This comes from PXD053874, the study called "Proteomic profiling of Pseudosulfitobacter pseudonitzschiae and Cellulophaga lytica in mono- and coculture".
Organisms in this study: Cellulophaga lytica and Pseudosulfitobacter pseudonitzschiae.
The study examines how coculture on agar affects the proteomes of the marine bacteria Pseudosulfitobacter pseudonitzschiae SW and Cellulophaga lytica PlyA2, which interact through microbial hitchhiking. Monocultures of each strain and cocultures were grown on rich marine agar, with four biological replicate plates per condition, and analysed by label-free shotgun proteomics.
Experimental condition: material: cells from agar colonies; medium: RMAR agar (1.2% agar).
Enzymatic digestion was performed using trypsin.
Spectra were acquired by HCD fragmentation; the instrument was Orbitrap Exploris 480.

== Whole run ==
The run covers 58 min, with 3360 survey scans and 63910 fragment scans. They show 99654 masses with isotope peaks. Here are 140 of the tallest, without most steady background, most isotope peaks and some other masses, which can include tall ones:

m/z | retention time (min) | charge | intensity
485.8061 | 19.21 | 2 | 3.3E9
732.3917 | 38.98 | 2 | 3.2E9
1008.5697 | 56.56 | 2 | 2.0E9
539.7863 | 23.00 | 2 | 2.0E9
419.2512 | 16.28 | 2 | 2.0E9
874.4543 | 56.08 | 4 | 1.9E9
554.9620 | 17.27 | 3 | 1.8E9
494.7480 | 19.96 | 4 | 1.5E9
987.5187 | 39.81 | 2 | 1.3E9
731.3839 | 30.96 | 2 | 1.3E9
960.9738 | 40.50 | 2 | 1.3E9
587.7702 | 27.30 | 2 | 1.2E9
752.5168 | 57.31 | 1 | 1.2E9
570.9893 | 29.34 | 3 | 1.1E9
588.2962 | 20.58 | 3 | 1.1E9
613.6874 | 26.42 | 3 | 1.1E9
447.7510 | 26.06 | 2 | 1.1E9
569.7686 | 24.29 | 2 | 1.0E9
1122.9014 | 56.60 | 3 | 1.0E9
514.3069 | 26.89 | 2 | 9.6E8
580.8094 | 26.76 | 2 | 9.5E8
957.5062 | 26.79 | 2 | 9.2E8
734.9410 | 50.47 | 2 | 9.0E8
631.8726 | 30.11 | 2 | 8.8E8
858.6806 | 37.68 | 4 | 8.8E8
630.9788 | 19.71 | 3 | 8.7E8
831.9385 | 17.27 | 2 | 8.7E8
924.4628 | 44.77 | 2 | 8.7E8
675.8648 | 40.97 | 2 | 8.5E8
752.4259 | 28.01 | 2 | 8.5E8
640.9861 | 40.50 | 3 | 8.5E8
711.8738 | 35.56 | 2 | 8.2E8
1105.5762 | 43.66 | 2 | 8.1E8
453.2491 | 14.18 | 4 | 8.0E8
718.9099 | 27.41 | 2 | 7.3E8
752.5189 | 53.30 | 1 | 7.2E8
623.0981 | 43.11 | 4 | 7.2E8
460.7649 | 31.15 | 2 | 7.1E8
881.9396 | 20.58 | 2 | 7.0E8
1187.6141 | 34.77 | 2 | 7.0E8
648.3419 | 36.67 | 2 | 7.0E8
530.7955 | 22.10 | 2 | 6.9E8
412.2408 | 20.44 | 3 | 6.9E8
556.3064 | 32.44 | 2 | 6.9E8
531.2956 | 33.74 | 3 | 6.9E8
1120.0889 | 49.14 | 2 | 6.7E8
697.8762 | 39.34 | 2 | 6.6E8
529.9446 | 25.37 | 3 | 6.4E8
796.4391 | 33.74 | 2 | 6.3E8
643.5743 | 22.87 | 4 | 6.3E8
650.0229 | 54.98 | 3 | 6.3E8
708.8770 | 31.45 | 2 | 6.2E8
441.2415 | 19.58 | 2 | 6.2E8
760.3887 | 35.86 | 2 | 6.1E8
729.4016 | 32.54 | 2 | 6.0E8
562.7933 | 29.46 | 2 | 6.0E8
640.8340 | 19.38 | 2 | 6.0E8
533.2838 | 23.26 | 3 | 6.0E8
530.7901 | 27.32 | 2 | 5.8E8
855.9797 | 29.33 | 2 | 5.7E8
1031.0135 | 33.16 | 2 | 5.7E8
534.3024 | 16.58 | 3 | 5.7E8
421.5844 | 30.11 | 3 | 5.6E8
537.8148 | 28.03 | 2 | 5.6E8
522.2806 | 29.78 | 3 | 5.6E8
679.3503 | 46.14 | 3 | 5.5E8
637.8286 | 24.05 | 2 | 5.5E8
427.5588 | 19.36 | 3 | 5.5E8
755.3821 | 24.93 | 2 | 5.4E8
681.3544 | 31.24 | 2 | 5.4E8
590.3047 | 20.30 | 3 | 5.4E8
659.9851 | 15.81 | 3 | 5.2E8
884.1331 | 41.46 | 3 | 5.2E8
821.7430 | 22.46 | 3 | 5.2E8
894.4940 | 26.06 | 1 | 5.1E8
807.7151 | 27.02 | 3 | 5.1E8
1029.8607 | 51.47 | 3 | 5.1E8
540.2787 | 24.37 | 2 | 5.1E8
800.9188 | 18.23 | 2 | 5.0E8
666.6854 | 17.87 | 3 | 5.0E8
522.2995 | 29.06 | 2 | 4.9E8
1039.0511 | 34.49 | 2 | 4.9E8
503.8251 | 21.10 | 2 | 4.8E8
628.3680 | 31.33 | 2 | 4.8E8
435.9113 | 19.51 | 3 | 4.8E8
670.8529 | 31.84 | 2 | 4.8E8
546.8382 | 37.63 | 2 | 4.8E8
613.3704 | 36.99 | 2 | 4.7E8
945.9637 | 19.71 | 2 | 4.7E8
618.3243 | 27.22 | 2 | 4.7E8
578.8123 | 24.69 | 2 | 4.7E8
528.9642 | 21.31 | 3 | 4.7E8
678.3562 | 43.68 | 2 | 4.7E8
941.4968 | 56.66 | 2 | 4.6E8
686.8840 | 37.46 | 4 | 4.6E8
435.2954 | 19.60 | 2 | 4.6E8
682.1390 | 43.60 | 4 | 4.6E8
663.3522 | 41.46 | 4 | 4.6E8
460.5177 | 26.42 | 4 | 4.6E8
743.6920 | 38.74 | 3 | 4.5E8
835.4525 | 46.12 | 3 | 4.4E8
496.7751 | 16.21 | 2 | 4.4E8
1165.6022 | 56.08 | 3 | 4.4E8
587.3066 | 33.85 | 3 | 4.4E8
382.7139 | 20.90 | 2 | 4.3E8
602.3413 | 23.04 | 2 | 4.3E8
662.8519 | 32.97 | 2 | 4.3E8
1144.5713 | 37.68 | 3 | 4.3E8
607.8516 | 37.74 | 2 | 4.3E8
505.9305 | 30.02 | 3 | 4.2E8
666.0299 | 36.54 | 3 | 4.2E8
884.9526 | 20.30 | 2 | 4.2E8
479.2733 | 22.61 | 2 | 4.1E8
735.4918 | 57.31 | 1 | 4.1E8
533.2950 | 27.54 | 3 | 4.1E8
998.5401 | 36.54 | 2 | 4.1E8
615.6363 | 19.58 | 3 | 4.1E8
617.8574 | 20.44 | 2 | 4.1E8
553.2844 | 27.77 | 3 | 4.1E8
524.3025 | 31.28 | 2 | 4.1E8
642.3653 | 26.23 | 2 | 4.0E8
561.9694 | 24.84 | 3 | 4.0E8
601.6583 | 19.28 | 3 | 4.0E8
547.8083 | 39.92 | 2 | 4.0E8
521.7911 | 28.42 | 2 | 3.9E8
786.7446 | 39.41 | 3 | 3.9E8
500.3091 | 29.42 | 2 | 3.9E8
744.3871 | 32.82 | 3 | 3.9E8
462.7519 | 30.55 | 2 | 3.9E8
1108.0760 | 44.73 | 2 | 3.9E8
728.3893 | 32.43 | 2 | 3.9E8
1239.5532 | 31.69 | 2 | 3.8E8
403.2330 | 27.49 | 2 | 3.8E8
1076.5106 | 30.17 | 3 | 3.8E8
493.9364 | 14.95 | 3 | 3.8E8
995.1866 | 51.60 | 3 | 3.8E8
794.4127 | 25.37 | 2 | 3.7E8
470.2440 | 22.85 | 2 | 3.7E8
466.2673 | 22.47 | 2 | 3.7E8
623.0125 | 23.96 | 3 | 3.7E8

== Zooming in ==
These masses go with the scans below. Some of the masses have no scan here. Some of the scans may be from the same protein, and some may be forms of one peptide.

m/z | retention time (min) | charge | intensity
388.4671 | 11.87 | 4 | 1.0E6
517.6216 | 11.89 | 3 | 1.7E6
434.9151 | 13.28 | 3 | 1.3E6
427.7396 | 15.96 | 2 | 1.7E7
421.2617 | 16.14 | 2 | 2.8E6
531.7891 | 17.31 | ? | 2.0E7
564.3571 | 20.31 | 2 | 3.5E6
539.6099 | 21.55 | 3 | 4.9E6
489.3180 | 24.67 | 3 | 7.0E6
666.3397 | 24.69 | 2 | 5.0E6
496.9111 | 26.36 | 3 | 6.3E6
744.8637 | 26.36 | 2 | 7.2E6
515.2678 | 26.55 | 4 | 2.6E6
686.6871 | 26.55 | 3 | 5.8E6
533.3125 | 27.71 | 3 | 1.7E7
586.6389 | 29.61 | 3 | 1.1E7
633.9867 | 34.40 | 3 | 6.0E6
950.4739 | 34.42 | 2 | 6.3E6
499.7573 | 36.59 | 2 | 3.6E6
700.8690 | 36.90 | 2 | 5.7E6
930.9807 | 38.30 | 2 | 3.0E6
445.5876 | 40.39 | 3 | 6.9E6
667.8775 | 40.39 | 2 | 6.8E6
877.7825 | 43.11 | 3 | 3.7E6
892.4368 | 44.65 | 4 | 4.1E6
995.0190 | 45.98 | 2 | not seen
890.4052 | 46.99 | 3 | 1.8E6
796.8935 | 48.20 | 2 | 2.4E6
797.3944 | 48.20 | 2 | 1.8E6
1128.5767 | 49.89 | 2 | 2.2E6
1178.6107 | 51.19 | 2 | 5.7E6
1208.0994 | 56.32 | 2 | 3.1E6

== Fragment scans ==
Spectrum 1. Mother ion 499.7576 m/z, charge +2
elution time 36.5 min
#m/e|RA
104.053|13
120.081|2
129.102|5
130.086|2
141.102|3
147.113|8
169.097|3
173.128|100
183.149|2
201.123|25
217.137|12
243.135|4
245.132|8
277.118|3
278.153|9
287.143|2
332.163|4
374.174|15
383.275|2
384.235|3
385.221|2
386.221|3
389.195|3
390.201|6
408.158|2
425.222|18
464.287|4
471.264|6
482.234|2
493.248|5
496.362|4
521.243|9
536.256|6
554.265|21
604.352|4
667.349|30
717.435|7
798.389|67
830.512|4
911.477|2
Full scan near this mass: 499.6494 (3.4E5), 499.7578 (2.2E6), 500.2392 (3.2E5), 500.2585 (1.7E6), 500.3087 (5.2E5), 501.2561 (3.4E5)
Peak identities:
mz,ion
147.113,y1 +K
278.153,y2 +M
425.222,y3 +F
554.265,y4 +E
667.349,y5 +I
798.389,y6 +M
911.477,y7 +L
201.123,b2 +SL
332.163,b3 +M
129.102,y1-18
130.086,y1-17
536.256,y4-18
173.128,a2
217.137,internal LM-28
243.135,internal IE
245.132,internal LM
277.118,internal EF
374.174,internal MIE
390.201,internal IEF
408.158,internal EFM
521.243,internal MIEF
104.053,imm. M
120.081,imm. F
Peptide call: SLMIEFMK
Est. probability: 99%
Competing matches: nothing close

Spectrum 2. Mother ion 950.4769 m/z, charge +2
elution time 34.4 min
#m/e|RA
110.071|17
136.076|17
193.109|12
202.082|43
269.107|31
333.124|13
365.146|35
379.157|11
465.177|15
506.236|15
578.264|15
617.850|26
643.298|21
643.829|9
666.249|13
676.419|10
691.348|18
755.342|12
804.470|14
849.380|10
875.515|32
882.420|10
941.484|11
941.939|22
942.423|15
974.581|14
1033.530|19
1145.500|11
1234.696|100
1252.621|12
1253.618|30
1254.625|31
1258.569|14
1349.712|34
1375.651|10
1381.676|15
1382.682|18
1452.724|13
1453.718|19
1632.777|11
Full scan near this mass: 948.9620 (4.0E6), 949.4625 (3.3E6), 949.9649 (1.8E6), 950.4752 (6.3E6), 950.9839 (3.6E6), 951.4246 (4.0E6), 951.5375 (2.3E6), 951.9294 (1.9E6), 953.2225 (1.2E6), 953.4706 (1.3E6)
Peak identities:
mz,ion
676.419,y5
804.470,y6 +Q
875.515,y7 +A
974.581,y8 +V
1234.696,y10 +PY
617.850,y10(2+)
1349.712,y11 +D
202.082,b2 +SN
365.146,b3 +Y
666.249,b5 +WD
941.484,p-18(2+)
465.177,internal YWD
136.076,imm. Y
Peptide call: SNYWDPYVAQYIRPK
Est. probability: 99%
Competing matches: nothing close

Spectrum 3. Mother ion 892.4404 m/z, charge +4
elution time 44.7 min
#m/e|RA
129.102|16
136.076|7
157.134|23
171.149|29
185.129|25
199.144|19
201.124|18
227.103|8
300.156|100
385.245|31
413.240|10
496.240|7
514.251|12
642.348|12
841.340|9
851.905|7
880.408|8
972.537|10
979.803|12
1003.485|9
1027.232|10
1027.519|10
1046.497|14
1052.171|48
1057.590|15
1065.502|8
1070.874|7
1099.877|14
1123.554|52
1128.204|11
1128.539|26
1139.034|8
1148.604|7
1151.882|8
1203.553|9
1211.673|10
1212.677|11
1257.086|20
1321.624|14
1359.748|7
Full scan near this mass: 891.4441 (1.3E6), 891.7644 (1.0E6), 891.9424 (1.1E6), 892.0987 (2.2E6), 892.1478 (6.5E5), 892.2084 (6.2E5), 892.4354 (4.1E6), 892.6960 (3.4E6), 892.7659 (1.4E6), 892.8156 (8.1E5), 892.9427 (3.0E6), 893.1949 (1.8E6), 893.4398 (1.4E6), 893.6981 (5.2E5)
Peak identities:
mz,ion
841.340,y7
1257.086,y21(2+)
1052.171,y27(3+)
1128.204,y29(3+) +DI
1151.882,y30(3+) +A
185.129,b2 +IA
300.156,b3 +D
413.240,b4 +I
1065.502,y9-17
1321.624,y11-18
157.134,a2
385.245,a4
201.124,internal TV
227.103,internal PE
514.251,internal PESTV
642.348,internal PESTVK
1128.539,y29(3+) M+1
Peptide call: IADIPESTVKPVMEEFQAELEQKLHNNEQAE
Est. probability: 60%
Competing matches: nothing close

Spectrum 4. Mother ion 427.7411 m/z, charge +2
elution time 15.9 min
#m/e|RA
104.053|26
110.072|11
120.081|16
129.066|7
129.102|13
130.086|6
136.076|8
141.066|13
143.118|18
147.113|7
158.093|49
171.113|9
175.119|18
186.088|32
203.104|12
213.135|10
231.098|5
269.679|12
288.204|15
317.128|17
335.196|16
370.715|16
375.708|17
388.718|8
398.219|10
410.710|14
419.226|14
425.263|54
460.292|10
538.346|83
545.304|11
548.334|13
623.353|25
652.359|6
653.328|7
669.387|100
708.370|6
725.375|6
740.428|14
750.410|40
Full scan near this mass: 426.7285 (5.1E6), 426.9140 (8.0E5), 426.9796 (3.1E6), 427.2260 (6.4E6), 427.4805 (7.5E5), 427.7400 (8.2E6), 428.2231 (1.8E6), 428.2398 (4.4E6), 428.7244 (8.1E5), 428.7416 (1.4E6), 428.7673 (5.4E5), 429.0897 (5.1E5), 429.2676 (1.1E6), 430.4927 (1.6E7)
Peak identities:
mz,ion
175.119,y1 +R
288.204,y2 +I
425.263,y3 +H
538.346,y4 +L
269.679,y4(2+)
669.387,y5 +M
335.196,y5(2+)
740.428,y6 +A
370.715,y6(2+)
186.088,b2 +NA
317.128,b3 +M
652.359,y5-17
158.093,a2
419.226,p-17(2+)
104.053,imm. M
110.072,imm. H
Peptide call: NAMLHIR
Est. probability: 90%
Competing matches: nothing close

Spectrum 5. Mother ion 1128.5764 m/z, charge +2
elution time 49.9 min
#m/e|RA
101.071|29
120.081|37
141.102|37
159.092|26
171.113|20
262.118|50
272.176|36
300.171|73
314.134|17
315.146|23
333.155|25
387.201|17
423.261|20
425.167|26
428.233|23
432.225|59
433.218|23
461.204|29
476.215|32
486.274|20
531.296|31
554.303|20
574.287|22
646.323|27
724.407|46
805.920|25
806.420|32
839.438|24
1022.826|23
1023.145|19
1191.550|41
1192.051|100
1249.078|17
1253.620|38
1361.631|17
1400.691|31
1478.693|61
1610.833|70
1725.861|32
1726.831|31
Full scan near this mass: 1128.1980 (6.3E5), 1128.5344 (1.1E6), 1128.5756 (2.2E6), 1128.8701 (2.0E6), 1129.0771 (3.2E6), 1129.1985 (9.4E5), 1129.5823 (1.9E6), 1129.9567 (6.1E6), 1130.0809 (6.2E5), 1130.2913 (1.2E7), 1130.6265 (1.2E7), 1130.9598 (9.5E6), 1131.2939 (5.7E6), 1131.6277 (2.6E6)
Peak identities:
mz,ion
423.261,y3 +YIK
554.303,y4 +M
724.407,y6 +GL
839.438,y7 +D
1253.620,y11
1400.691,y12 +F
1610.833,y14 +PL
805.920,y14(2+)
1725.861,y15 +D
171.113,b2 +VA
432.225,b4 +FN
531.296,b5 +V
646.323,b6 +D
300.171,b3-18
262.118,internal FN
333.155,internal AFN
476.215,internal FNVD
120.081,imm. F
806.420,y14(2+) M+1
Peptide call: VAFNVDPLFNNSVDGLMYIK
Est. probability: 99%
Competing matches: nothing close

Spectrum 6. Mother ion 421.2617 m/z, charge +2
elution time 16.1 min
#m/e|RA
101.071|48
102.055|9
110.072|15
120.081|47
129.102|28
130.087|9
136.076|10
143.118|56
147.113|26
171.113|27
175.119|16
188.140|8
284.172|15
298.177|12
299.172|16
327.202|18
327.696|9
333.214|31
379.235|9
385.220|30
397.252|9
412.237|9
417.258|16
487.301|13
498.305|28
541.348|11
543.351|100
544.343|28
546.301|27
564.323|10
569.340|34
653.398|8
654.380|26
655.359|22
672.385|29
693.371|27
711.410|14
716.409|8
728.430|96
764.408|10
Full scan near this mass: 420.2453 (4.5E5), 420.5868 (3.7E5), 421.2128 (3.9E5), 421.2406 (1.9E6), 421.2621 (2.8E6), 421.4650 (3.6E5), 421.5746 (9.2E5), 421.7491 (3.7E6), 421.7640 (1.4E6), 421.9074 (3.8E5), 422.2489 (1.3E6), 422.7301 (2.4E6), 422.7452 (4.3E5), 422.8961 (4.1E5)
Peak identities:
mz,ion
147.113,y1 +K
333.214,y3 +SV
543.351,y5 +PI
728.430,y7 +GQ
171.113,b2 +IG
299.172,b3 +Q
129.102,y1-18
130.087,y1-17
653.398,y6-18
654.380,y6-17
327.202,y6-18(2+)
327.696,y6-17(2+)
711.410,y7-17
143.118,a2
298.177,internal PIS
101.071,imm. Q
Peptide call: IGQPISVK
Est. probability: 99%
Competing matches: nothing close
Further peaks fit a co-eluting peptide: RVELAFENKR/3 at m/z 421.24, with y1 175.119, b3 385.220, y3 417.258, b4 498.305, y4 546.301, b5 569.340, y5 693.371, b6 716.409, y6 764.408

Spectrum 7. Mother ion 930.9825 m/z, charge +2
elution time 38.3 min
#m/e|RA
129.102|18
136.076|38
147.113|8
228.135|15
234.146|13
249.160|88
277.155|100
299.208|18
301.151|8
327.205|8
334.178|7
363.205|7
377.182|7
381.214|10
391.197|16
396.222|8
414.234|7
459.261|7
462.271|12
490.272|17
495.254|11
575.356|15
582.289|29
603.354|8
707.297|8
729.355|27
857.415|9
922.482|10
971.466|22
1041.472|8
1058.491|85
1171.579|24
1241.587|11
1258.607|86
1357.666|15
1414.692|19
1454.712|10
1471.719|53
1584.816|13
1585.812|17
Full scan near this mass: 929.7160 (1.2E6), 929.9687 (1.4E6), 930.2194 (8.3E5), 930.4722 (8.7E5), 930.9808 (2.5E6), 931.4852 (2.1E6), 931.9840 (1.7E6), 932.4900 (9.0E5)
Peak identities:
mz,ion
147.113,y1 +K
234.146,y2 +S
381.214,y3 +F
495.254,y4 +N
582.289,y5 +S
729.355,y6 +F
857.415,y7 +Q
971.466,y8 +N
1058.491,y9 +S
1171.579,y10 +I
1258.607,y11 +S
1357.666,y12 +V
1414.692,y13 +G
1471.719,y14 +G
1584.816,y15 +I
277.155,b2 +YL
603.354,b6
129.102,y1-18
363.205,y3-18
1041.472,y9-17
1241.587,y11-17
1454.712,y14-17
249.160,a2
575.356,a6
228.135,internal IGG
301.151,internal GGVS
327.205,internal IGGV
136.076,imm. Y
1585.812,y15 M+1
Peptide call: YLIGGVSISNQFSNFSK
Est. probability: 99%
Competing matches: nothing close

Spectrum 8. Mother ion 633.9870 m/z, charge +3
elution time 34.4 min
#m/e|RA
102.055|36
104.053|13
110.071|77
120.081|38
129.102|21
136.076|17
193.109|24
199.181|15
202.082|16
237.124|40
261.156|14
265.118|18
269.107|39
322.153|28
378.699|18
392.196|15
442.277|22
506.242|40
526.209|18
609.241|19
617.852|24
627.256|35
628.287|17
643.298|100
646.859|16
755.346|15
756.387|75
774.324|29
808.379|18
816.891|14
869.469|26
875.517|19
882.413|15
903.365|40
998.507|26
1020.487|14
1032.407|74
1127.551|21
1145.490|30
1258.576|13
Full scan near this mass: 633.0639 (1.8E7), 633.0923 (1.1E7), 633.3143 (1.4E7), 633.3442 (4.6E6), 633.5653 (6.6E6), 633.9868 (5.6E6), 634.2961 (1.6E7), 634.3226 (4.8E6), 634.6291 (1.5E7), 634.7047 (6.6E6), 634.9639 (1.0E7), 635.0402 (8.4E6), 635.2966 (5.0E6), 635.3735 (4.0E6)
Same neutral mass as scan 2, in a different charge state and at about the same time. Recurring here: that scan's b2, y7 and y10(2+).
Peak identities:
mz,ion
875.517,y7
617.852,y10(2+) +PYV
202.082,b2 +SN
129.102,y1-18
136.076,imm. Y
Peptide call: SNYWDPYVAQYIRPK
Est. probability: 60%
Competing matches: nothing close
Further peaks fit a co-eluting peptide: HMQETFEEIIHNMGGK/3 at m/z 634.29, with y3 261.156, b2 269.107, y4 392.196, y5 506.242, b4 526.209, b5 627.256, y6 643.298, y7 756.387, b6 774.324, y8 869.469, b7 903.365, y9 998.507, b8 1032.407, y10 1127.551, b9 1145.490, b10 1258.576

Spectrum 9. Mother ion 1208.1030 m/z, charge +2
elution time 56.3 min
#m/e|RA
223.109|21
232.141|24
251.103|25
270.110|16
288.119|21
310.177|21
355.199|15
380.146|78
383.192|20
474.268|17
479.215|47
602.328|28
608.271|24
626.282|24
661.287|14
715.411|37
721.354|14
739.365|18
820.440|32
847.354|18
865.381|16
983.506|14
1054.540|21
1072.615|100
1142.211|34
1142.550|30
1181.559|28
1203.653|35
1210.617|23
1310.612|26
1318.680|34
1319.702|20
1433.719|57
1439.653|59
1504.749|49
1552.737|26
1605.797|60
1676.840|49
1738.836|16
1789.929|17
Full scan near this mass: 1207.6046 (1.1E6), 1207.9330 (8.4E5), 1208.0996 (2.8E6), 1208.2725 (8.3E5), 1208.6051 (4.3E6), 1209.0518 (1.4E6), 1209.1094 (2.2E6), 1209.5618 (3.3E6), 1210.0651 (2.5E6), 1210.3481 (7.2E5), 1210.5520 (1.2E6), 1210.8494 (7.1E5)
Peak identities:
mz,ion
232.141,y2 +GR
474.268,y4 +EI
602.328,y5 +Q
715.411,y6 +L
1072.615,y9 +PFI
1203.653,y10 +M
1318.680,y11 +D
1433.719,y12 +D
1504.749,y13 +A
1605.797,y14 +T
1676.840,y15 +A
1789.929,y16 +L
251.103,b2 +SY
380.146,b3 +E
479.215,b4 +V
626.282,b5 +F
739.365,b6 +L
608.271,b5-18
721.354,b6-18
223.109,a2
270.110,internal TAD-18
288.119,internal TAD
Peptide call: SYEVFLATADDMPFILQEIGR
Est. probability: 99%
Competing matches: nothing close

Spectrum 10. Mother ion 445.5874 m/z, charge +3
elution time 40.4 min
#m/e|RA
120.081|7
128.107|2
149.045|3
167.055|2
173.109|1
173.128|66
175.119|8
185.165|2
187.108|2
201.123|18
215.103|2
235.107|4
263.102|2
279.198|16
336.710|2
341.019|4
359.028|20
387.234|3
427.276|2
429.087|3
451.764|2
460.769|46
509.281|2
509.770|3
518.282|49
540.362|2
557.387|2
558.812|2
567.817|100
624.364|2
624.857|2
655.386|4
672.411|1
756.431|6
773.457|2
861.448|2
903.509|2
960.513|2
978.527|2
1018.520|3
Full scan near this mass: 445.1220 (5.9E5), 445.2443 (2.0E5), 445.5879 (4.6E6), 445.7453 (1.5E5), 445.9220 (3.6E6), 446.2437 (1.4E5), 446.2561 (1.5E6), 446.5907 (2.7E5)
Peak identities:
mz,ion
175.119,y1 +R
557.387,y4 +LLR
279.198,y4(2+)
672.411,y5 +D
336.710,y5(2+)
773.457,y6 +T
387.234,y6(2+)
460.769,y7(2+) +F
518.282,y8(2+) +D
567.817,y9(2+) +V
624.364,y10(2+) +L
201.123,b2 +SL
427.276,y3-17
540.362,y4-17
655.386,y5-17
756.431,y6-17
903.509,y7-17
451.764,y7-18(2+)
509.281,y8-18(2+)
509.770,y8-17(2+)
558.812,y9-18(2+)
173.128,a2
187.108,internal VD-28
215.103,internal VD
235.107,internal DF-28
263.102,internal DF
120.081,imm. F
Peptide call: SLVDFTDLLRR
Est. probability: 99%
Competing matches: nothing close

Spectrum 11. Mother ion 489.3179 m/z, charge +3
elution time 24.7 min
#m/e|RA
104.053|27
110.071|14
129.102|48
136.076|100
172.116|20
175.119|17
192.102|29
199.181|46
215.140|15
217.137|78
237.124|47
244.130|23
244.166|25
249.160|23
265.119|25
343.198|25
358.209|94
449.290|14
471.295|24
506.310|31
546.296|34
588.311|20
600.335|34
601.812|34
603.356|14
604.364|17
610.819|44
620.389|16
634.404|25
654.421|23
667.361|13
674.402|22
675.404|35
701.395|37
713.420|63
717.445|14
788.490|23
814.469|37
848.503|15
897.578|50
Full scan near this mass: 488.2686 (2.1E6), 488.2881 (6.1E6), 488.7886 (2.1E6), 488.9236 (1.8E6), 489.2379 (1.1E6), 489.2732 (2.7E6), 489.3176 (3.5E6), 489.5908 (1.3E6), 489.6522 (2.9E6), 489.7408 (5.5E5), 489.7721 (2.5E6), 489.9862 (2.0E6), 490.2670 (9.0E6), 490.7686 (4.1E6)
Peak identities:
mz,ion
244.166,y2 +PK
897.578,y8
449.290,y8(2+)
620.389,y11(2+) +DKV
129.102,y1-18
199.181,a2
Peptide call: LIDKVPTTLKIPK
Est. probability: 90%
Competing matches: nothing close
Further peaks fit a co-eluting peptide: YTIEIPNK/2 at m/z 489.27, with b2 265.119, y3 358.209, y4 471.295, y5 600.335, y6 713.420, y7 814.469

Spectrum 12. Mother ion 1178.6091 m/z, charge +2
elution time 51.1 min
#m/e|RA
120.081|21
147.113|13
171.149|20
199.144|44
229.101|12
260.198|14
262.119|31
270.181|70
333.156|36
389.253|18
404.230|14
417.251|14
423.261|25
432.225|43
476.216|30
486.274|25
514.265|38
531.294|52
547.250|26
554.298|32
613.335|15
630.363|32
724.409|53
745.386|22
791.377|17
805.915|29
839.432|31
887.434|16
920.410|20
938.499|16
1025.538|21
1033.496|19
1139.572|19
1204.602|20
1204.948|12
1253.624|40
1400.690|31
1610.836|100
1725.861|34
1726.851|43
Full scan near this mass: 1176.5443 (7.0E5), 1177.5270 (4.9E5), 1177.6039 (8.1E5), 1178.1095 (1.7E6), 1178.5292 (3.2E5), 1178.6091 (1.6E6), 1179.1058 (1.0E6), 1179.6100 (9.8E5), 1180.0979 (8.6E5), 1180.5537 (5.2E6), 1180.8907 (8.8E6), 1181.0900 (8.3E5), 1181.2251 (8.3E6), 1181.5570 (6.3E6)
Peak identities:
mz,ion
147.113,y1 +K
260.198,y2 +I
423.261,y3 +Y
554.298,y4 +M
724.409,y6 +GL
839.432,y7 +D
938.499,y8 +V
1025.538,y9 +S
1139.572,y10 +N
1253.624,y11 +N
1400.690,y12 +F
1610.836,y14 +PL
805.915,y14(2+)
1725.861,y15 +D
199.144,b2 +VV
270.181,b3 +A
417.251,b4 +F
531.294,b5 +N
630.363,b6 +V
745.386,b7 +D
514.265,b5-17
613.335,b6-17
171.149,a2
389.253,a4
262.119,internal FN
333.156,internal AFN
432.225,internal VAFN
476.216,internal FNVD
120.081,imm. F
1726.851,y15 M+1
Peptide call: VVAFNVDPLFNNSVDGLMYIK at M+1
Est. probability: 99%
Competing matches: nothing close

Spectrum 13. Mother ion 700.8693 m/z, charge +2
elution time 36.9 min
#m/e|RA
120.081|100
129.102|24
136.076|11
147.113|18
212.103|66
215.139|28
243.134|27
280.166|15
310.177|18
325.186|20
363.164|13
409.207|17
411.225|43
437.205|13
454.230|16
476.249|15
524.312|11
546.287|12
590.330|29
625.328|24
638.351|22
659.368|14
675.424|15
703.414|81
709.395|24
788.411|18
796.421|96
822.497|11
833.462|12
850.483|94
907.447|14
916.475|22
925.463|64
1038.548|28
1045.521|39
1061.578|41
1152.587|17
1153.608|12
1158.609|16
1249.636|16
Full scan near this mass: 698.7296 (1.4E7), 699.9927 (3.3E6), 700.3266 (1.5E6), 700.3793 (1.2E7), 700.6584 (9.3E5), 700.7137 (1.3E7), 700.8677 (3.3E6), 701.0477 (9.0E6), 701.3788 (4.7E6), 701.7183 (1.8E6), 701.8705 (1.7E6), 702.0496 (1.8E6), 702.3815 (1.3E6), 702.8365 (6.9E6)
Peak identities:
mz,ion
546.287,y4
659.368,y5 +I
788.411,y6 +E
916.475,y7 +Q
1045.521,y8 +E
1158.609,y9 +I
243.134,b2 +EL
215.139,a2
Peptide call: ELIEQEIEELR
Est. probability: 90%
Competing matches: nothing close
Further peaks fit a co-eluting peptide: KVNTFIFPNLESANITYK/3 at m/z 700.38, with y1 147.113, y2 310.177, y3 411.225, b5 590.330, y5 638.351, b6 703.414, y7 796.421, b7 850.483, y8 925.463, y9 1038.548, b9 1061.578, y10 1152.587, y11 1249.636

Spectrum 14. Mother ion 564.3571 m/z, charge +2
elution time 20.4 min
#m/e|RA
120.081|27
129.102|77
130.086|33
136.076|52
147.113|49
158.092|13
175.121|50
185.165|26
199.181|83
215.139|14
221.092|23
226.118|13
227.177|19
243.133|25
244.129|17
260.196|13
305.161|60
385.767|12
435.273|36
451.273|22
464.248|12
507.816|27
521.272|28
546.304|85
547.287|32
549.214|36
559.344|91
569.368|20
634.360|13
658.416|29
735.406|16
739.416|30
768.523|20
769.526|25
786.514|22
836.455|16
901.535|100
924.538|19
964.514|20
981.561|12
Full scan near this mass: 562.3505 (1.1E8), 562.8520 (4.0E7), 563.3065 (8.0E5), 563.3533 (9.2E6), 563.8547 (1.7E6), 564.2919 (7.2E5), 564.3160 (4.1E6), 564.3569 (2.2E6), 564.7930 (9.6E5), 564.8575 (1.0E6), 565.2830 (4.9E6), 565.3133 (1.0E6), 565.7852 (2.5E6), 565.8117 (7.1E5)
Peak identities:
mz,ion
147.113,y1 +K
260.196,y2 +L
559.344,y5 +PTT
658.416,y6 +V
786.514,y7 +K
901.535,y8 +D
451.273,y8(2+)
507.816,y9(2+) +I
227.177,b2 +LI
569.368,b5 +DKV
129.102,y1-18
130.086,y1-17
199.181,a2
Peptide call: LIDKVPTTLK
Est. probability: 99%
Competing matches: nothing close

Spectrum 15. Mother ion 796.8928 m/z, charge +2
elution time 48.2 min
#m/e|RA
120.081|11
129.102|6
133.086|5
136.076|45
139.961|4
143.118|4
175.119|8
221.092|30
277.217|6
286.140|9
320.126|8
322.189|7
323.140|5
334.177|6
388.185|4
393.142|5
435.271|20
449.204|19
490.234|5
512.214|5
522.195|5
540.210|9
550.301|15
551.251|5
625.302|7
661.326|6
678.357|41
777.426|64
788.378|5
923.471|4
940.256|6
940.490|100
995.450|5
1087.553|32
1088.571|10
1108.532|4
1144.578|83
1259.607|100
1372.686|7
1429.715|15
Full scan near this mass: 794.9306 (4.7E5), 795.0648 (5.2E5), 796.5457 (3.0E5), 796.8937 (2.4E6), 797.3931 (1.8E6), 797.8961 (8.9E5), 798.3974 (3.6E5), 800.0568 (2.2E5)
Peak identities:
mz,ion
175.119,y1 +R
322.189,y2 +F
435.271,y3 +L
550.301,y4 +D
678.357,y5 +Q
777.426,y6 +V
940.490,y7 +Y
1087.553,y8 +F
1144.578,y9 +G
1259.607,y10 +D
1372.686,y11 +I
1429.715,y12 +G
221.092,b2 +YG
334.177,b3 +I
449.204,b4 +D
661.326,y5-17
923.471,y7-17
788.378,p-17(2+)
286.140,internal GID
320.126,internal DGF
120.081,imm. F
136.076,imm. Y
Peptide call: YGIDGFYVQDLFR
Est. probability: 99%
Competing matches: nothing close

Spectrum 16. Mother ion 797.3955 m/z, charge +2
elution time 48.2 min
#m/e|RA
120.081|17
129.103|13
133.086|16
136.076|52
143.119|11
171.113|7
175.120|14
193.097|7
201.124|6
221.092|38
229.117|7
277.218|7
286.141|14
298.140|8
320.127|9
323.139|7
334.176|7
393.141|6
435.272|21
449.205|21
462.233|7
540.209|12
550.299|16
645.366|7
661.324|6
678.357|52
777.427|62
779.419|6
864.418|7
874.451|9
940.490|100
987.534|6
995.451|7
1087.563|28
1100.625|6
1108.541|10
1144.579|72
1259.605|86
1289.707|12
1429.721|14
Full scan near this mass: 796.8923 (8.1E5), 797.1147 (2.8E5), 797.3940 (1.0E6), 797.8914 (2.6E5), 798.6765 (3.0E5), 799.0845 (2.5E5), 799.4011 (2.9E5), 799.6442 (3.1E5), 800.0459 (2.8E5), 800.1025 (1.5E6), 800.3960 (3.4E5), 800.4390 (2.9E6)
Peak identities:
mz,ion
175.120,y1 +R
435.272,y3 +LF
550.299,y4 +D
678.357,y5 +Q
777.427,y6 +V
940.490,y7 +Y
1087.563,y8 +F
1144.579,y9 +G
1259.605,y10 +D
1429.721,y12 +GI
221.092,b2 +YG
334.176,b3 +I
449.205,b4 +D
462.233,y7-17(2+)
193.097,a2
143.119,internal GI-28
171.113,internal GI
201.124,internal ID-28
229.117,internal ID
286.141,internal GID
320.127,internal DGF
120.081,imm. F
136.076,imm. Y
Peptide call: YGIDGFYVQDLFR at M+1
Est. probability: 99%
Competing matches: nothing close

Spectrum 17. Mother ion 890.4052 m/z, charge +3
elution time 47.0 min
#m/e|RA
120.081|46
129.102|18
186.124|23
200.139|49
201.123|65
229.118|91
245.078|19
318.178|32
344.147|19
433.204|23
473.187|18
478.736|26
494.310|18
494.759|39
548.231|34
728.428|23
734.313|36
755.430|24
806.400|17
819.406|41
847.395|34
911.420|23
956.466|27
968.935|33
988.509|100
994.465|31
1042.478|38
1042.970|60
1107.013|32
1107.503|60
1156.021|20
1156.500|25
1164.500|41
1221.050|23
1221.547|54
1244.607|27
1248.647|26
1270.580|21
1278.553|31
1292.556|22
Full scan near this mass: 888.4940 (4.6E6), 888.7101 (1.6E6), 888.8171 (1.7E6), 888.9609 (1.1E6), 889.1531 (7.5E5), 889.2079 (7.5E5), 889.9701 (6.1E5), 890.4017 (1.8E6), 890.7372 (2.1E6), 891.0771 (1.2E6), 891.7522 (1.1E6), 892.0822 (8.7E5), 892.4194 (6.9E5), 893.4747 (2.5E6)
Peak identities:
mz,ion
318.178,y3 +NGK
433.204,y4 +D
548.231,y5 +D
734.313,y6 +W
847.395,y7 +L
994.465,y8 +F
1244.607,y10 +HL
911.420,y14(2+)
968.935,y15(2+) +D
1042.478,y16(2+) +F
1164.500,y18(2+) +DE
1221.050,y19(2+) +L
1278.553,y20(2+) +D
229.118,b2 +ID
129.102,y1-18
186.124,y2-18
201.123,a2
245.078,internal DE
344.147,internal DLD
473.187,internal DLDE
120.081,imm. F
1221.547,y19(2+) M+1
Peptide call: IDLDEFDNYYHHLFLWDDNGK
Est. probability: 99%
Competing matches: nothing close

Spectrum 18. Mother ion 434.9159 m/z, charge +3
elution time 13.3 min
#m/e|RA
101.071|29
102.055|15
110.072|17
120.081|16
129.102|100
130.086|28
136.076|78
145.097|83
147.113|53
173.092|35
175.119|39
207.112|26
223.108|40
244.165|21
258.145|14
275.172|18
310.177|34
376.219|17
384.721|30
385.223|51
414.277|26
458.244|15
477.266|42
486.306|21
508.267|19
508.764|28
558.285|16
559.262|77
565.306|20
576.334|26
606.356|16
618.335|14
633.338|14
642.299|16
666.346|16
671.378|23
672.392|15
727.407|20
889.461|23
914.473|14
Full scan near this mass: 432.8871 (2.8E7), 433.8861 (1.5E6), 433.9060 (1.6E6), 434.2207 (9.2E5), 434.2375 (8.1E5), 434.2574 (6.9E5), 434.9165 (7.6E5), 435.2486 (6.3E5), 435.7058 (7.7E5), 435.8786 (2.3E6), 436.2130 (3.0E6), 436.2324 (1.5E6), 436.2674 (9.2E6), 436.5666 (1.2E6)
Peak identities:
mz,ion
147.113,y1 +K
275.172,y2 +Q
376.219,y3 +T
477.266,y4 +T
576.334,y5 +V
889.461,y8 +PSE
173.092,b2 +TA
414.277,b4 +KL
727.407,b7 +PSE
129.102,y1-18
130.086,y1-17
258.145,y2-17
145.097,a2
101.071,imm. Q
102.055,imm. E
Peptide call: TAKLPSEVTTQK
Est. probability: 99%
Competing matches: nothing close

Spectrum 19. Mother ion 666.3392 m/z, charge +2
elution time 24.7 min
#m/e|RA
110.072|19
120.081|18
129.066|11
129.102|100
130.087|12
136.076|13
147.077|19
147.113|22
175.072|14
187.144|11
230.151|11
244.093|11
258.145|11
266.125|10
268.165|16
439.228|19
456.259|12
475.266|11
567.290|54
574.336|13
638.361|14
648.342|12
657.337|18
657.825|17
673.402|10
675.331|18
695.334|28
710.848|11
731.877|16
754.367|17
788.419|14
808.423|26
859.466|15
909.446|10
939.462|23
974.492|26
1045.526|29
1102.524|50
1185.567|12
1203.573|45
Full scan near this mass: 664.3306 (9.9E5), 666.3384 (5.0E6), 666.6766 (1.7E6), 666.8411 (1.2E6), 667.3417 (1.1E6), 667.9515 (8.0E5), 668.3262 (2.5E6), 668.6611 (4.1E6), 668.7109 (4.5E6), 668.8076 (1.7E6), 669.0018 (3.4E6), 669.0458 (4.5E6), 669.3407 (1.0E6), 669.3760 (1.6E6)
Peak identities:
mz,ion
147.113,y1 +K
695.334,y6
808.423,y7 +L
939.462,y8 +M
1102.524,y9 +Y
1203.573,y10 +T
230.151,b2 +KT
909.446,b8
1185.567,b10 +FE
129.102,y1-18
130.087,y1-17
258.145,y2-18
657.337,p-18(2+)
657.825,p-17(2+)
120.081,imm. F
136.076,imm. Y
Peptide call: KTYMLSNAFEK
Est. probability: 99%
Competing matches: nothing close
Further peaks fit a co-eluting peptide: ATIADADVVVSGGR/2 at m/z 665.85, with y5 475.266, y6 574.336, y7 673.402, y9 859.466, y10 974.492, y11 1045.526

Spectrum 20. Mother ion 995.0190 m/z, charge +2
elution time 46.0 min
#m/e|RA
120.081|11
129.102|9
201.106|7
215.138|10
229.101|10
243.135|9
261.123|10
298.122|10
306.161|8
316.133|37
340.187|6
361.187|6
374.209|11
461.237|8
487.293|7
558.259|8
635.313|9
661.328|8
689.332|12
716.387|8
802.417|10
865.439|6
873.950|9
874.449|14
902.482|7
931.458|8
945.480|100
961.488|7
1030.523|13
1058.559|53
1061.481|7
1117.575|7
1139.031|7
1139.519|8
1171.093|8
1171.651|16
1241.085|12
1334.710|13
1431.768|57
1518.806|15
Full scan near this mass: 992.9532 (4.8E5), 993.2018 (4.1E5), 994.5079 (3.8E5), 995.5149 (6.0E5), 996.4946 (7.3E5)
Peak identities:
mz,ion
635.313,y5
945.480,y8 +PVN
1058.559,y9 +L
1171.651,y10 +I
1334.710,y11 +Y
1431.768,y12 +P
716.387,y12(2+)
1518.806,y13 +S
873.950,y15(2+) +PM
243.135,b2 +IE
340.187,b3 +P
558.259,b5 +MS
931.458,b8 +PYI
865.439,y15-17(2+)
215.138,a2
201.106,internal PM-28
229.101,internal PM
261.123,internal PY
298.122,internal PMS-18
316.133,internal PMS
374.209,internal PYI
461.237,internal SPYI
487.293,internal PYIL
689.332,internal PMSPYI
120.081,imm. F
874.449,y15(2+) M+1
Peptide call: IEPMSPYILPVNPFESR
Est. probability: 90%
Competing matches: nothing close

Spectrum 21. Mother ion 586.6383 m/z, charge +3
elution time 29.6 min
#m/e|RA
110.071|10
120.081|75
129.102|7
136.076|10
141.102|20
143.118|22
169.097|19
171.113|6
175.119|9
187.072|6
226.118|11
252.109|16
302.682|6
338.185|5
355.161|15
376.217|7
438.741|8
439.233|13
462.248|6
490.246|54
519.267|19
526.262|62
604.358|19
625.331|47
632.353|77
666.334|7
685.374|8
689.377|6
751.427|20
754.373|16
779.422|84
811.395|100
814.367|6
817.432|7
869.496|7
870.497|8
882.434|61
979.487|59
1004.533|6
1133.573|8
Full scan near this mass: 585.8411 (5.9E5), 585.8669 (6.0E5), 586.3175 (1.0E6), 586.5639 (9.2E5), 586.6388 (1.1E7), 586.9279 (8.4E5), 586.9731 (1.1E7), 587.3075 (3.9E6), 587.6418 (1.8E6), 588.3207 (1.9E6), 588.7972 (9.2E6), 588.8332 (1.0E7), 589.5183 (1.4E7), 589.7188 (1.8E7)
Peak identities:
mz,ion
175.119,y1 +R
338.185,y2 +Y
439.233,y3 +T
526.262,y4 +S
625.331,y5 +V
754.373,y6 +E
811.395,y7 +G
882.434,y8 +A
979.487,y9 +P
490.246,y9(2+)
252.109,b3 +GGH
462.248,b5 +PL
519.267,b6 +G
632.353,b7 +I
779.422,b8 +F
438.741,b9(2+) +P
1004.533,b11 +AG
1133.573,b12 +E
604.358,a7
751.427,a8
141.102,internal PA-28
143.118,internal LG-28
169.097,internal PA
171.113,internal LG
187.072,internal GE
226.118,internal PAG
355.161,internal PAGE
110.071,imm. H
120.081,imm. F
136.076,imm. Y
Peptide call: GGHPLGIFPAGEVSTYR
Est. probability: 99%
Competing matches: nothing close

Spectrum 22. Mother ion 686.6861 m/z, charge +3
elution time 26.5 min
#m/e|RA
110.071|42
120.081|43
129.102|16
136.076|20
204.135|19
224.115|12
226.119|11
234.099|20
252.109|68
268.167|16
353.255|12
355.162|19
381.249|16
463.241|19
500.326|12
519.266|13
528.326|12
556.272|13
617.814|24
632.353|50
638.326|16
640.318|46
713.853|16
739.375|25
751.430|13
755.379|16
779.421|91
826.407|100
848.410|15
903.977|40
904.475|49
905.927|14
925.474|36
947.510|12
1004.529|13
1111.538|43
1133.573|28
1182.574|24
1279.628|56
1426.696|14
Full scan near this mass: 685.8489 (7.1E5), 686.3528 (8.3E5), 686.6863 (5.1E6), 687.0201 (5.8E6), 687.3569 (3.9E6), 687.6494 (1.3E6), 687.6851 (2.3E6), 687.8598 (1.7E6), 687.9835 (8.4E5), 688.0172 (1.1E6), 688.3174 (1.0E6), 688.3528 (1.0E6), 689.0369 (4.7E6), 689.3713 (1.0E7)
Against scan 21, the neutral mass is about 300.14 Da heavier. Recurring here: scan 21's b3, b6, b7, b8, b11 and b12. Moved by the same mass: scan 21's y2 to 638.326 (y5 here), y3 to 739.375 (y6 here), y4 to 826.407 (y7 here), y5 to 925.474 (y8 here), y7 to 1111.538 (y10 here).
Peak identities:
mz,ion
204.135,y2 +GK
638.326,y5 +YRD
739.375,y6 +T
826.407,y7 +S
925.474,y8 +V
463.241,y8(2+)
1111.538,y10 +GE
556.272,y10(2+)
1182.574,y11 +A
1279.628,y12 +P
640.318,y12(2+)
1426.696,y13 +F
713.853,y13(2+)
903.977,y17(2+)
252.109,b3 +GGH
519.266,b6 +PLG
632.353,b7 +I
779.421,b8 +F
947.510,b10 +PA
1004.529,b11 +G
1133.573,b12 +E
129.102,y1-18
234.099,b3-18
224.115,a3
751.430,a8
226.119,internal PAG
268.167,internal PLG
355.162,internal PAGE
381.249,internal PLGI
110.071,imm. H
120.081,imm. F
136.076,imm. Y
904.475,y17(2+) M+1
Peptide call: GGHPLGIFPAGEVSTYRDGK
Est. probability: 99%
Competing matches: nothing close

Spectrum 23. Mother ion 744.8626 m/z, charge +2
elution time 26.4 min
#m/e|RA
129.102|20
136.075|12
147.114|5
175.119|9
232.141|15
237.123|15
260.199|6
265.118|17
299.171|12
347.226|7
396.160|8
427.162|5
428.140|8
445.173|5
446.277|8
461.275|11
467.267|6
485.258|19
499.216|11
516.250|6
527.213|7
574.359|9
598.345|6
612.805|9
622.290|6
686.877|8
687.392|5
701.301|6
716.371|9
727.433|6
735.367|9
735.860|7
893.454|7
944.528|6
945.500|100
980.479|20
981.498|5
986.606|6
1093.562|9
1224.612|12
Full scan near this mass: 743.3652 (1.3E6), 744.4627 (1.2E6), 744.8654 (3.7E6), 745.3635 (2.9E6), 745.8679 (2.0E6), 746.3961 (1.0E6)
Peak identities:
mz,ion
175.119,y1 +R
893.454,y7
980.479,y8 +S
1093.562,y9 +L
1224.612,y10 +M
612.805,y10(2+)
265.118,b2 +TY
396.160,b3 +M
237.123,a2
735.860,p-18(2+)
136.075,imm. Y
Peptide call: TYMLSNAFEKER
Est. probability: 90%
Competing matches: nothing close

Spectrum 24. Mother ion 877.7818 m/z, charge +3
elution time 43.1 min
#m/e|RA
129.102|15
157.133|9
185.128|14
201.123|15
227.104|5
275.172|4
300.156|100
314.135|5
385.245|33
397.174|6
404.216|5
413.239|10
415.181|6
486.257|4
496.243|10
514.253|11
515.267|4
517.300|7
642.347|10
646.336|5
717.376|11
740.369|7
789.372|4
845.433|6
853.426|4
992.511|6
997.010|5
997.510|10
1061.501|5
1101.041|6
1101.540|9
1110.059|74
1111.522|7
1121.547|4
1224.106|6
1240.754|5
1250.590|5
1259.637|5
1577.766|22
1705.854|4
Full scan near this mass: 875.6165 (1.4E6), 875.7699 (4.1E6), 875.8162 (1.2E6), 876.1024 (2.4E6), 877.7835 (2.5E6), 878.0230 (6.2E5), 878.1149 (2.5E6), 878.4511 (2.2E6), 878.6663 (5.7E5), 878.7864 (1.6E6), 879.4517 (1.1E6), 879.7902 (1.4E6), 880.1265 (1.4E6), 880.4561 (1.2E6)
Peak identities:
mz,ion
275.172,y2 +QK
404.216,y3 +E
517.300,y4 +L
646.336,y5 +E
717.376,y6 +A
845.433,y7 +Q
992.511,y8 +F
1121.547,y9 +E
1250.590,y10 +E
1577.766,y13 +PVM
789.372,y13(2+)
1705.854,y14 +K
853.426,y14(2+)
997.010,y17(2+) +STV
1061.501,y18(2+) +E
1110.059,y19(2+) +P
1224.106,y21(2+) +DI
1259.637,y22(2+) +A
185.128,b2 +IA
300.156,b3 +D
413.239,b4 +I
129.102,y1-18
1101.041,y19-18(2+)
1101.540,y19-17(2+)
157.133,a2
385.245,a4
201.123,internal TV
227.104,internal PE
314.135,internal PES
415.181,internal PEST
514.253,internal PESTV
642.347,internal PESTVK
997.510,y17(2+) M+1
Peptide call: IADIPESTVKPVMEEFQAELEQK
Est. probability: 99%
Competing matches: nothing close

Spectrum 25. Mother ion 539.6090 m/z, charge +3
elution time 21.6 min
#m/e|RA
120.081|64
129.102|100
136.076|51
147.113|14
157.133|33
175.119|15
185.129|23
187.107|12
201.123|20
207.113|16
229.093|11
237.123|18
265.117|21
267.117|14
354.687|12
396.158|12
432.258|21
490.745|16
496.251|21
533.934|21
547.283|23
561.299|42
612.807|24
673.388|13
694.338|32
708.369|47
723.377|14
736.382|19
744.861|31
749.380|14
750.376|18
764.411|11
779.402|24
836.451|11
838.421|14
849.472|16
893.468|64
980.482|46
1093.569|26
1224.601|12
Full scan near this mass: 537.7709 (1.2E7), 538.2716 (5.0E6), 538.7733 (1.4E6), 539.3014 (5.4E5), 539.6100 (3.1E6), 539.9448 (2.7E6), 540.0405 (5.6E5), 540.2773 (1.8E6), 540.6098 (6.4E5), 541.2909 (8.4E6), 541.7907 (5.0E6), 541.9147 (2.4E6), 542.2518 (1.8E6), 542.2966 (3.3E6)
Relative to scan 23, this peptide measures about 128.09 Da heavier. Recurring here: scan 23's y1, y8, y9, y10 and y10(2+).
Peak identities:
mz,ion
175.119,y1 +R
432.258,y3 +KE
561.299,y4 +E
708.369,y5 +F
354.687,y5(2+)
779.402,y6 +A
980.482,y8 +SN
490.745,y8(2+)
1093.569,y9 +L
547.283,y9(2+)
1224.601,y10 +M
612.807,y10(2+)
694.338,y11(2+) +Y
744.861,y12(2+) +T
838.421,b7
533.934,p-17(3+)
201.123,internal LS
237.123,internal TY-28
265.117,internal TY
396.158,internal TYM
120.081,imm. F
136.076,imm. Y
Peptide call: KTYMLSNAFEKER
Est. probability: 99%
Competing matches: nothing close

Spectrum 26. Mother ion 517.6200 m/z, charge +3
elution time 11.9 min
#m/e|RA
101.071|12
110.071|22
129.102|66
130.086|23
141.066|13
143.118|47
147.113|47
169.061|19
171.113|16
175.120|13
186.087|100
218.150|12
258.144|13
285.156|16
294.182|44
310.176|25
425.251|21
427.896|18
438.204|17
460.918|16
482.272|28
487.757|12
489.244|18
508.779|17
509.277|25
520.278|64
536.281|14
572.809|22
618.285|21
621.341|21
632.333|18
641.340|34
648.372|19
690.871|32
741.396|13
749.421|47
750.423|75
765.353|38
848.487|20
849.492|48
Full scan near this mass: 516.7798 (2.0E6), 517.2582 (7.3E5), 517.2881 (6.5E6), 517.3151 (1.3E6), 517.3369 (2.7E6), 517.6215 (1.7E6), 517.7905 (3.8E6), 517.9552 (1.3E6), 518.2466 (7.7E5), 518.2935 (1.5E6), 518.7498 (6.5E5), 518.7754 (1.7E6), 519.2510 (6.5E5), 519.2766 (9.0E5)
Peak identities:
mz,ion
147.113,y1 +K
310.176,y2 +Y
572.809,y9(2+)
641.340,y10(2+) +H
427.896,y10(3+)
690.871,y11(2+) +V
460.918,y11(3+)
171.113,b2 +GI
621.341,b11(2+)
129.102,y1-18
130.086,y1-17
632.333,y10-18(2+)
143.118,a2
110.071,imm. H
Peptide call: GIVHTTLRHPEYK
Est. probability: 99%
Competing matches: nothing close
Further peaks fit a co-eluting peptide: ANVTKPEFK/2 at m/z 517.29, with b2 186.087, b3 285.156, y2 294.182, y4 520.278, y5 648.372, y6 749.421, y7 848.487

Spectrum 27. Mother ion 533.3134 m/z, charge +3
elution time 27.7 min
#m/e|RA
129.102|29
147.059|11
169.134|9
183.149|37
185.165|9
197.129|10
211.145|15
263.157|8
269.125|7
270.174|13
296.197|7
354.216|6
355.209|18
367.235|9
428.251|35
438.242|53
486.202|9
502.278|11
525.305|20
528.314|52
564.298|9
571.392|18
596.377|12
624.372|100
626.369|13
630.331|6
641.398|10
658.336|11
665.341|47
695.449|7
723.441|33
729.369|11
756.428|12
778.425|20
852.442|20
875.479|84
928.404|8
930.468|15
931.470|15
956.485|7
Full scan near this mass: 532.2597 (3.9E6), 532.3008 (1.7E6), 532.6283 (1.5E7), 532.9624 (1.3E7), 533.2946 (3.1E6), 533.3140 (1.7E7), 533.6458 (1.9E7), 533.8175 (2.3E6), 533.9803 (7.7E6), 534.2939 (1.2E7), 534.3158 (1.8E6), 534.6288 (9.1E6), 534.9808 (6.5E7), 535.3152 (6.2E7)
Peak identities:
mz,ion
355.209,y3 +HAK
502.278,y4 +F
665.341,y5 +Y
778.425,y6 +I
875.479,y7 +P
438.242,y7(2+)
428.251,b4
525.305,b5 +P
263.157,b5(2+)
624.372,b6 +V
723.441,b7 +V
129.102,y1-18
596.377,a6
695.449,a7
169.134,internal VP-28
183.149,internal PI-28
197.129,internal VP
211.145,internal PI
296.197,internal VPV
658.336,internal PIYFH
729.369,internal PIYFHA
Peptide call: KAEVPVVPIYFHAK
Est. probability: 90%
Competing matches: nothing close

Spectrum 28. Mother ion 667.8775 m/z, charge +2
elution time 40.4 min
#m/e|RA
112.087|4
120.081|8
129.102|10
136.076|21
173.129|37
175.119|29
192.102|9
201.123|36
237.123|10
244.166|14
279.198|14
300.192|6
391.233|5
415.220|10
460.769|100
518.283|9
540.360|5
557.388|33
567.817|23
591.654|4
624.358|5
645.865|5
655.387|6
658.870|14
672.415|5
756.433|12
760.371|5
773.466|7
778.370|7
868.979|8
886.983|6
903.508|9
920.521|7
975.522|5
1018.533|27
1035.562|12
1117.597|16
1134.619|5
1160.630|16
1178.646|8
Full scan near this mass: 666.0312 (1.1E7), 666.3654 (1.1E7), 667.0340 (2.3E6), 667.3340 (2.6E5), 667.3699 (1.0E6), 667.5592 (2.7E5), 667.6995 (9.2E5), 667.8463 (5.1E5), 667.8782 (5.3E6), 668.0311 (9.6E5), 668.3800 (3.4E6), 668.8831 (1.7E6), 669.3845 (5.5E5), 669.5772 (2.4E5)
Same neutral mass as scan 10, in a different charge state and at about the same time. Recurring here: scan 10's y1, y4, y5, y6, y7(2+), y8(2+), y9(2+) and y10(2+).
Peak identities:
mz,ion
175.119,y1 +R
557.388,y4 +LLR
672.415,y5 +D
773.466,y6 +T
460.769,y7(2+) +F
1035.562,y8 +D
518.283,y8(2+)
1134.619,y9 +V
567.817,y9(2+)
624.358,y10(2+) +L
201.123,b2 +SL
300.192,b3 +V
415.220,b4 +D
1160.630,b10
540.360,y4-17
655.387,y5-17
756.433,y6-17
903.508,y7-17
1018.533,y8-17
1117.597,y9-17
173.129,a2
658.870,p-18(2+)
112.087,imm. R-17
120.081,imm. F
Peptide call: SLVDFTDLLRR
Est. probability: 99%
Competing matches: nothing close

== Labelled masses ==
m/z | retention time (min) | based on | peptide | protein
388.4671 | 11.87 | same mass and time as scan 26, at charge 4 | GIVHTTLRHPEYK | Phospholipid/glycerol acyltransferase (F0RBF4)
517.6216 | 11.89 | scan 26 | GIVHTTLRHPEYK | Phospholipid/glycerol acyltransferase (F0RBF4)
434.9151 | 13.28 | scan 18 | TAKLPSEVTTQK | Phospholipid/glycerol acyltransferase (F0RBF4)
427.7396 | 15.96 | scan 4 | NAMLHIR | Phospholipid/glycerol acyltransferase (F0RBF4)
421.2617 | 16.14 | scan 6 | IGQPISVK | Phospholipid/glycerol acyltransferase (F0RBF4)
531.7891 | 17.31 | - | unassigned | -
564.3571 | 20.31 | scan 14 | LIDKVPTTLK | Phospholipid/glycerol acyltransferase (F0RBF4)
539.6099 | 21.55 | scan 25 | KTYMLSNAFEKER | Phospholipid/glycerol acyltransferase (F0RBF4)
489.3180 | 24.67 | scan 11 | LIDKVPTTLKIPK | Phospholipid/glycerol acyltransferase (F0RBF4)
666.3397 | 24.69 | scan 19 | KTYMLSNAFEK | Phospholipid/glycerol acyltransferase (F0RBF4)
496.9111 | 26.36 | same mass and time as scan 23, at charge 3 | TYMLSNAFEKER | Phospholipid/glycerol acyltransferase (F0RBF4)
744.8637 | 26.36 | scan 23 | TYMLSNAFEKER | Phospholipid/glycerol acyltransferase (F0RBF4)
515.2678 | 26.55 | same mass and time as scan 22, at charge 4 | GGHPLGIFPAGEVSTYRDGK | Phospholipid/glycerol acyltransferase (F0RBF4)
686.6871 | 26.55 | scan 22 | GGHPLGIFPAGEVSTYRDGK | Phospholipid/glycerol acyltransferase (F0RBF4)
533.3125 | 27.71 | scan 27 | KAEVPVVPIYFHAK | Phospholipid/glycerol acyltransferase (F0RBF4)
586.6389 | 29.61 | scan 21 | GGHPLGIFPAGEVSTYR | Phospholipid/glycerol acyltransferase (F0RBF4)
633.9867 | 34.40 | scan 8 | SNYWDPYVAQYIRPK (uncertain) | Phospholipid/glycerol acyltransferase (F0RBF4), if the peptide is right
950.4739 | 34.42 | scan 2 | SNYWDPYVAQYIRPK | Phospholipid/glycerol acyltransferase (F0RBF4)
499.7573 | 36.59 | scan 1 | SLMIEFMK | Phospholipid/glycerol acyltransferase (F0RBF4)
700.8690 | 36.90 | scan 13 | ELIEQEIEELR | Phospholipid/glycerol acyltransferase (F0RBF4)
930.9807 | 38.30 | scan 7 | YLIGGVSISNQFSNFSK | Phospholipid/glycerol acyltransferase (F0RBF4)
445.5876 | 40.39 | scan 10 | SLVDFTDLLRR | Phospholipid/glycerol acyltransferase (F0RBF4)
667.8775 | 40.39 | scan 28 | SLVDFTDLLRR | Phospholipid/glycerol acyltransferase (F0RBF4)
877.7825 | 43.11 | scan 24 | IADIPESTVKPVMEEFQAELEQK | Phospholipid/glycerol acyltransferase (F0RBF4)
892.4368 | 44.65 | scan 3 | IADIPESTVKPVMEEFQAELEQKLHNNEQAE (uncertain) | Phospholipid/glycerol acyltransferase (F0RBF4), if the peptide is right
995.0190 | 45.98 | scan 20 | IEPMSPYILPVNPFESR | Phospholipid/glycerol acyltransferase (F0RBF4)
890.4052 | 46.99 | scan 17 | IDLDEFDNYYHHLFLWDDNGK | Phospholipid/glycerol acyltransferase (F0RBF4)
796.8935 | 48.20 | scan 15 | YGIDGFYVQDLFR | Phospholipid/glycerol acyltransferase (F0RBF4)
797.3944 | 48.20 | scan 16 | YGIDGFYVQDLFR at M+1 | Phospholipid/glycerol acyltransferase (F0RBF4)
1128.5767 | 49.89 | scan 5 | VAFNVDPLFNNSVDGLMYIK | Phospholipid/glycerol acyltransferase (F0RBF4)
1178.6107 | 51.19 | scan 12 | VVAFNVDPLFNNSVDGLMYIK at M+1 | Phospholipid/glycerol acyltransferase (F0RBF4)
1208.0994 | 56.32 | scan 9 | SYEVFLATADDMPFILQEIGR | Phospholipid/glycerol acyltransferase (F0RBF4)

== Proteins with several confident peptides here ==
- Scans 1, 2, 4, 5, 6, 7, 9, 10, 11, 12, 13, 14, 15, 16, 17, 18, 19, 20, 21, 22, 23, 24, 25, 26, 27 and 28: 24 peptides of Phospholipid/glycerol acyltransferase (Celly_1752, F0RBF4). These scans cover residues 119-135, 147-173, 190-203, 220-231, 239-246, 253-289, 301-311, 322-342, 359-379, 397-409, 446-498 and 552-595 of its 603 residues. Scans 3 and 8 may belong here too.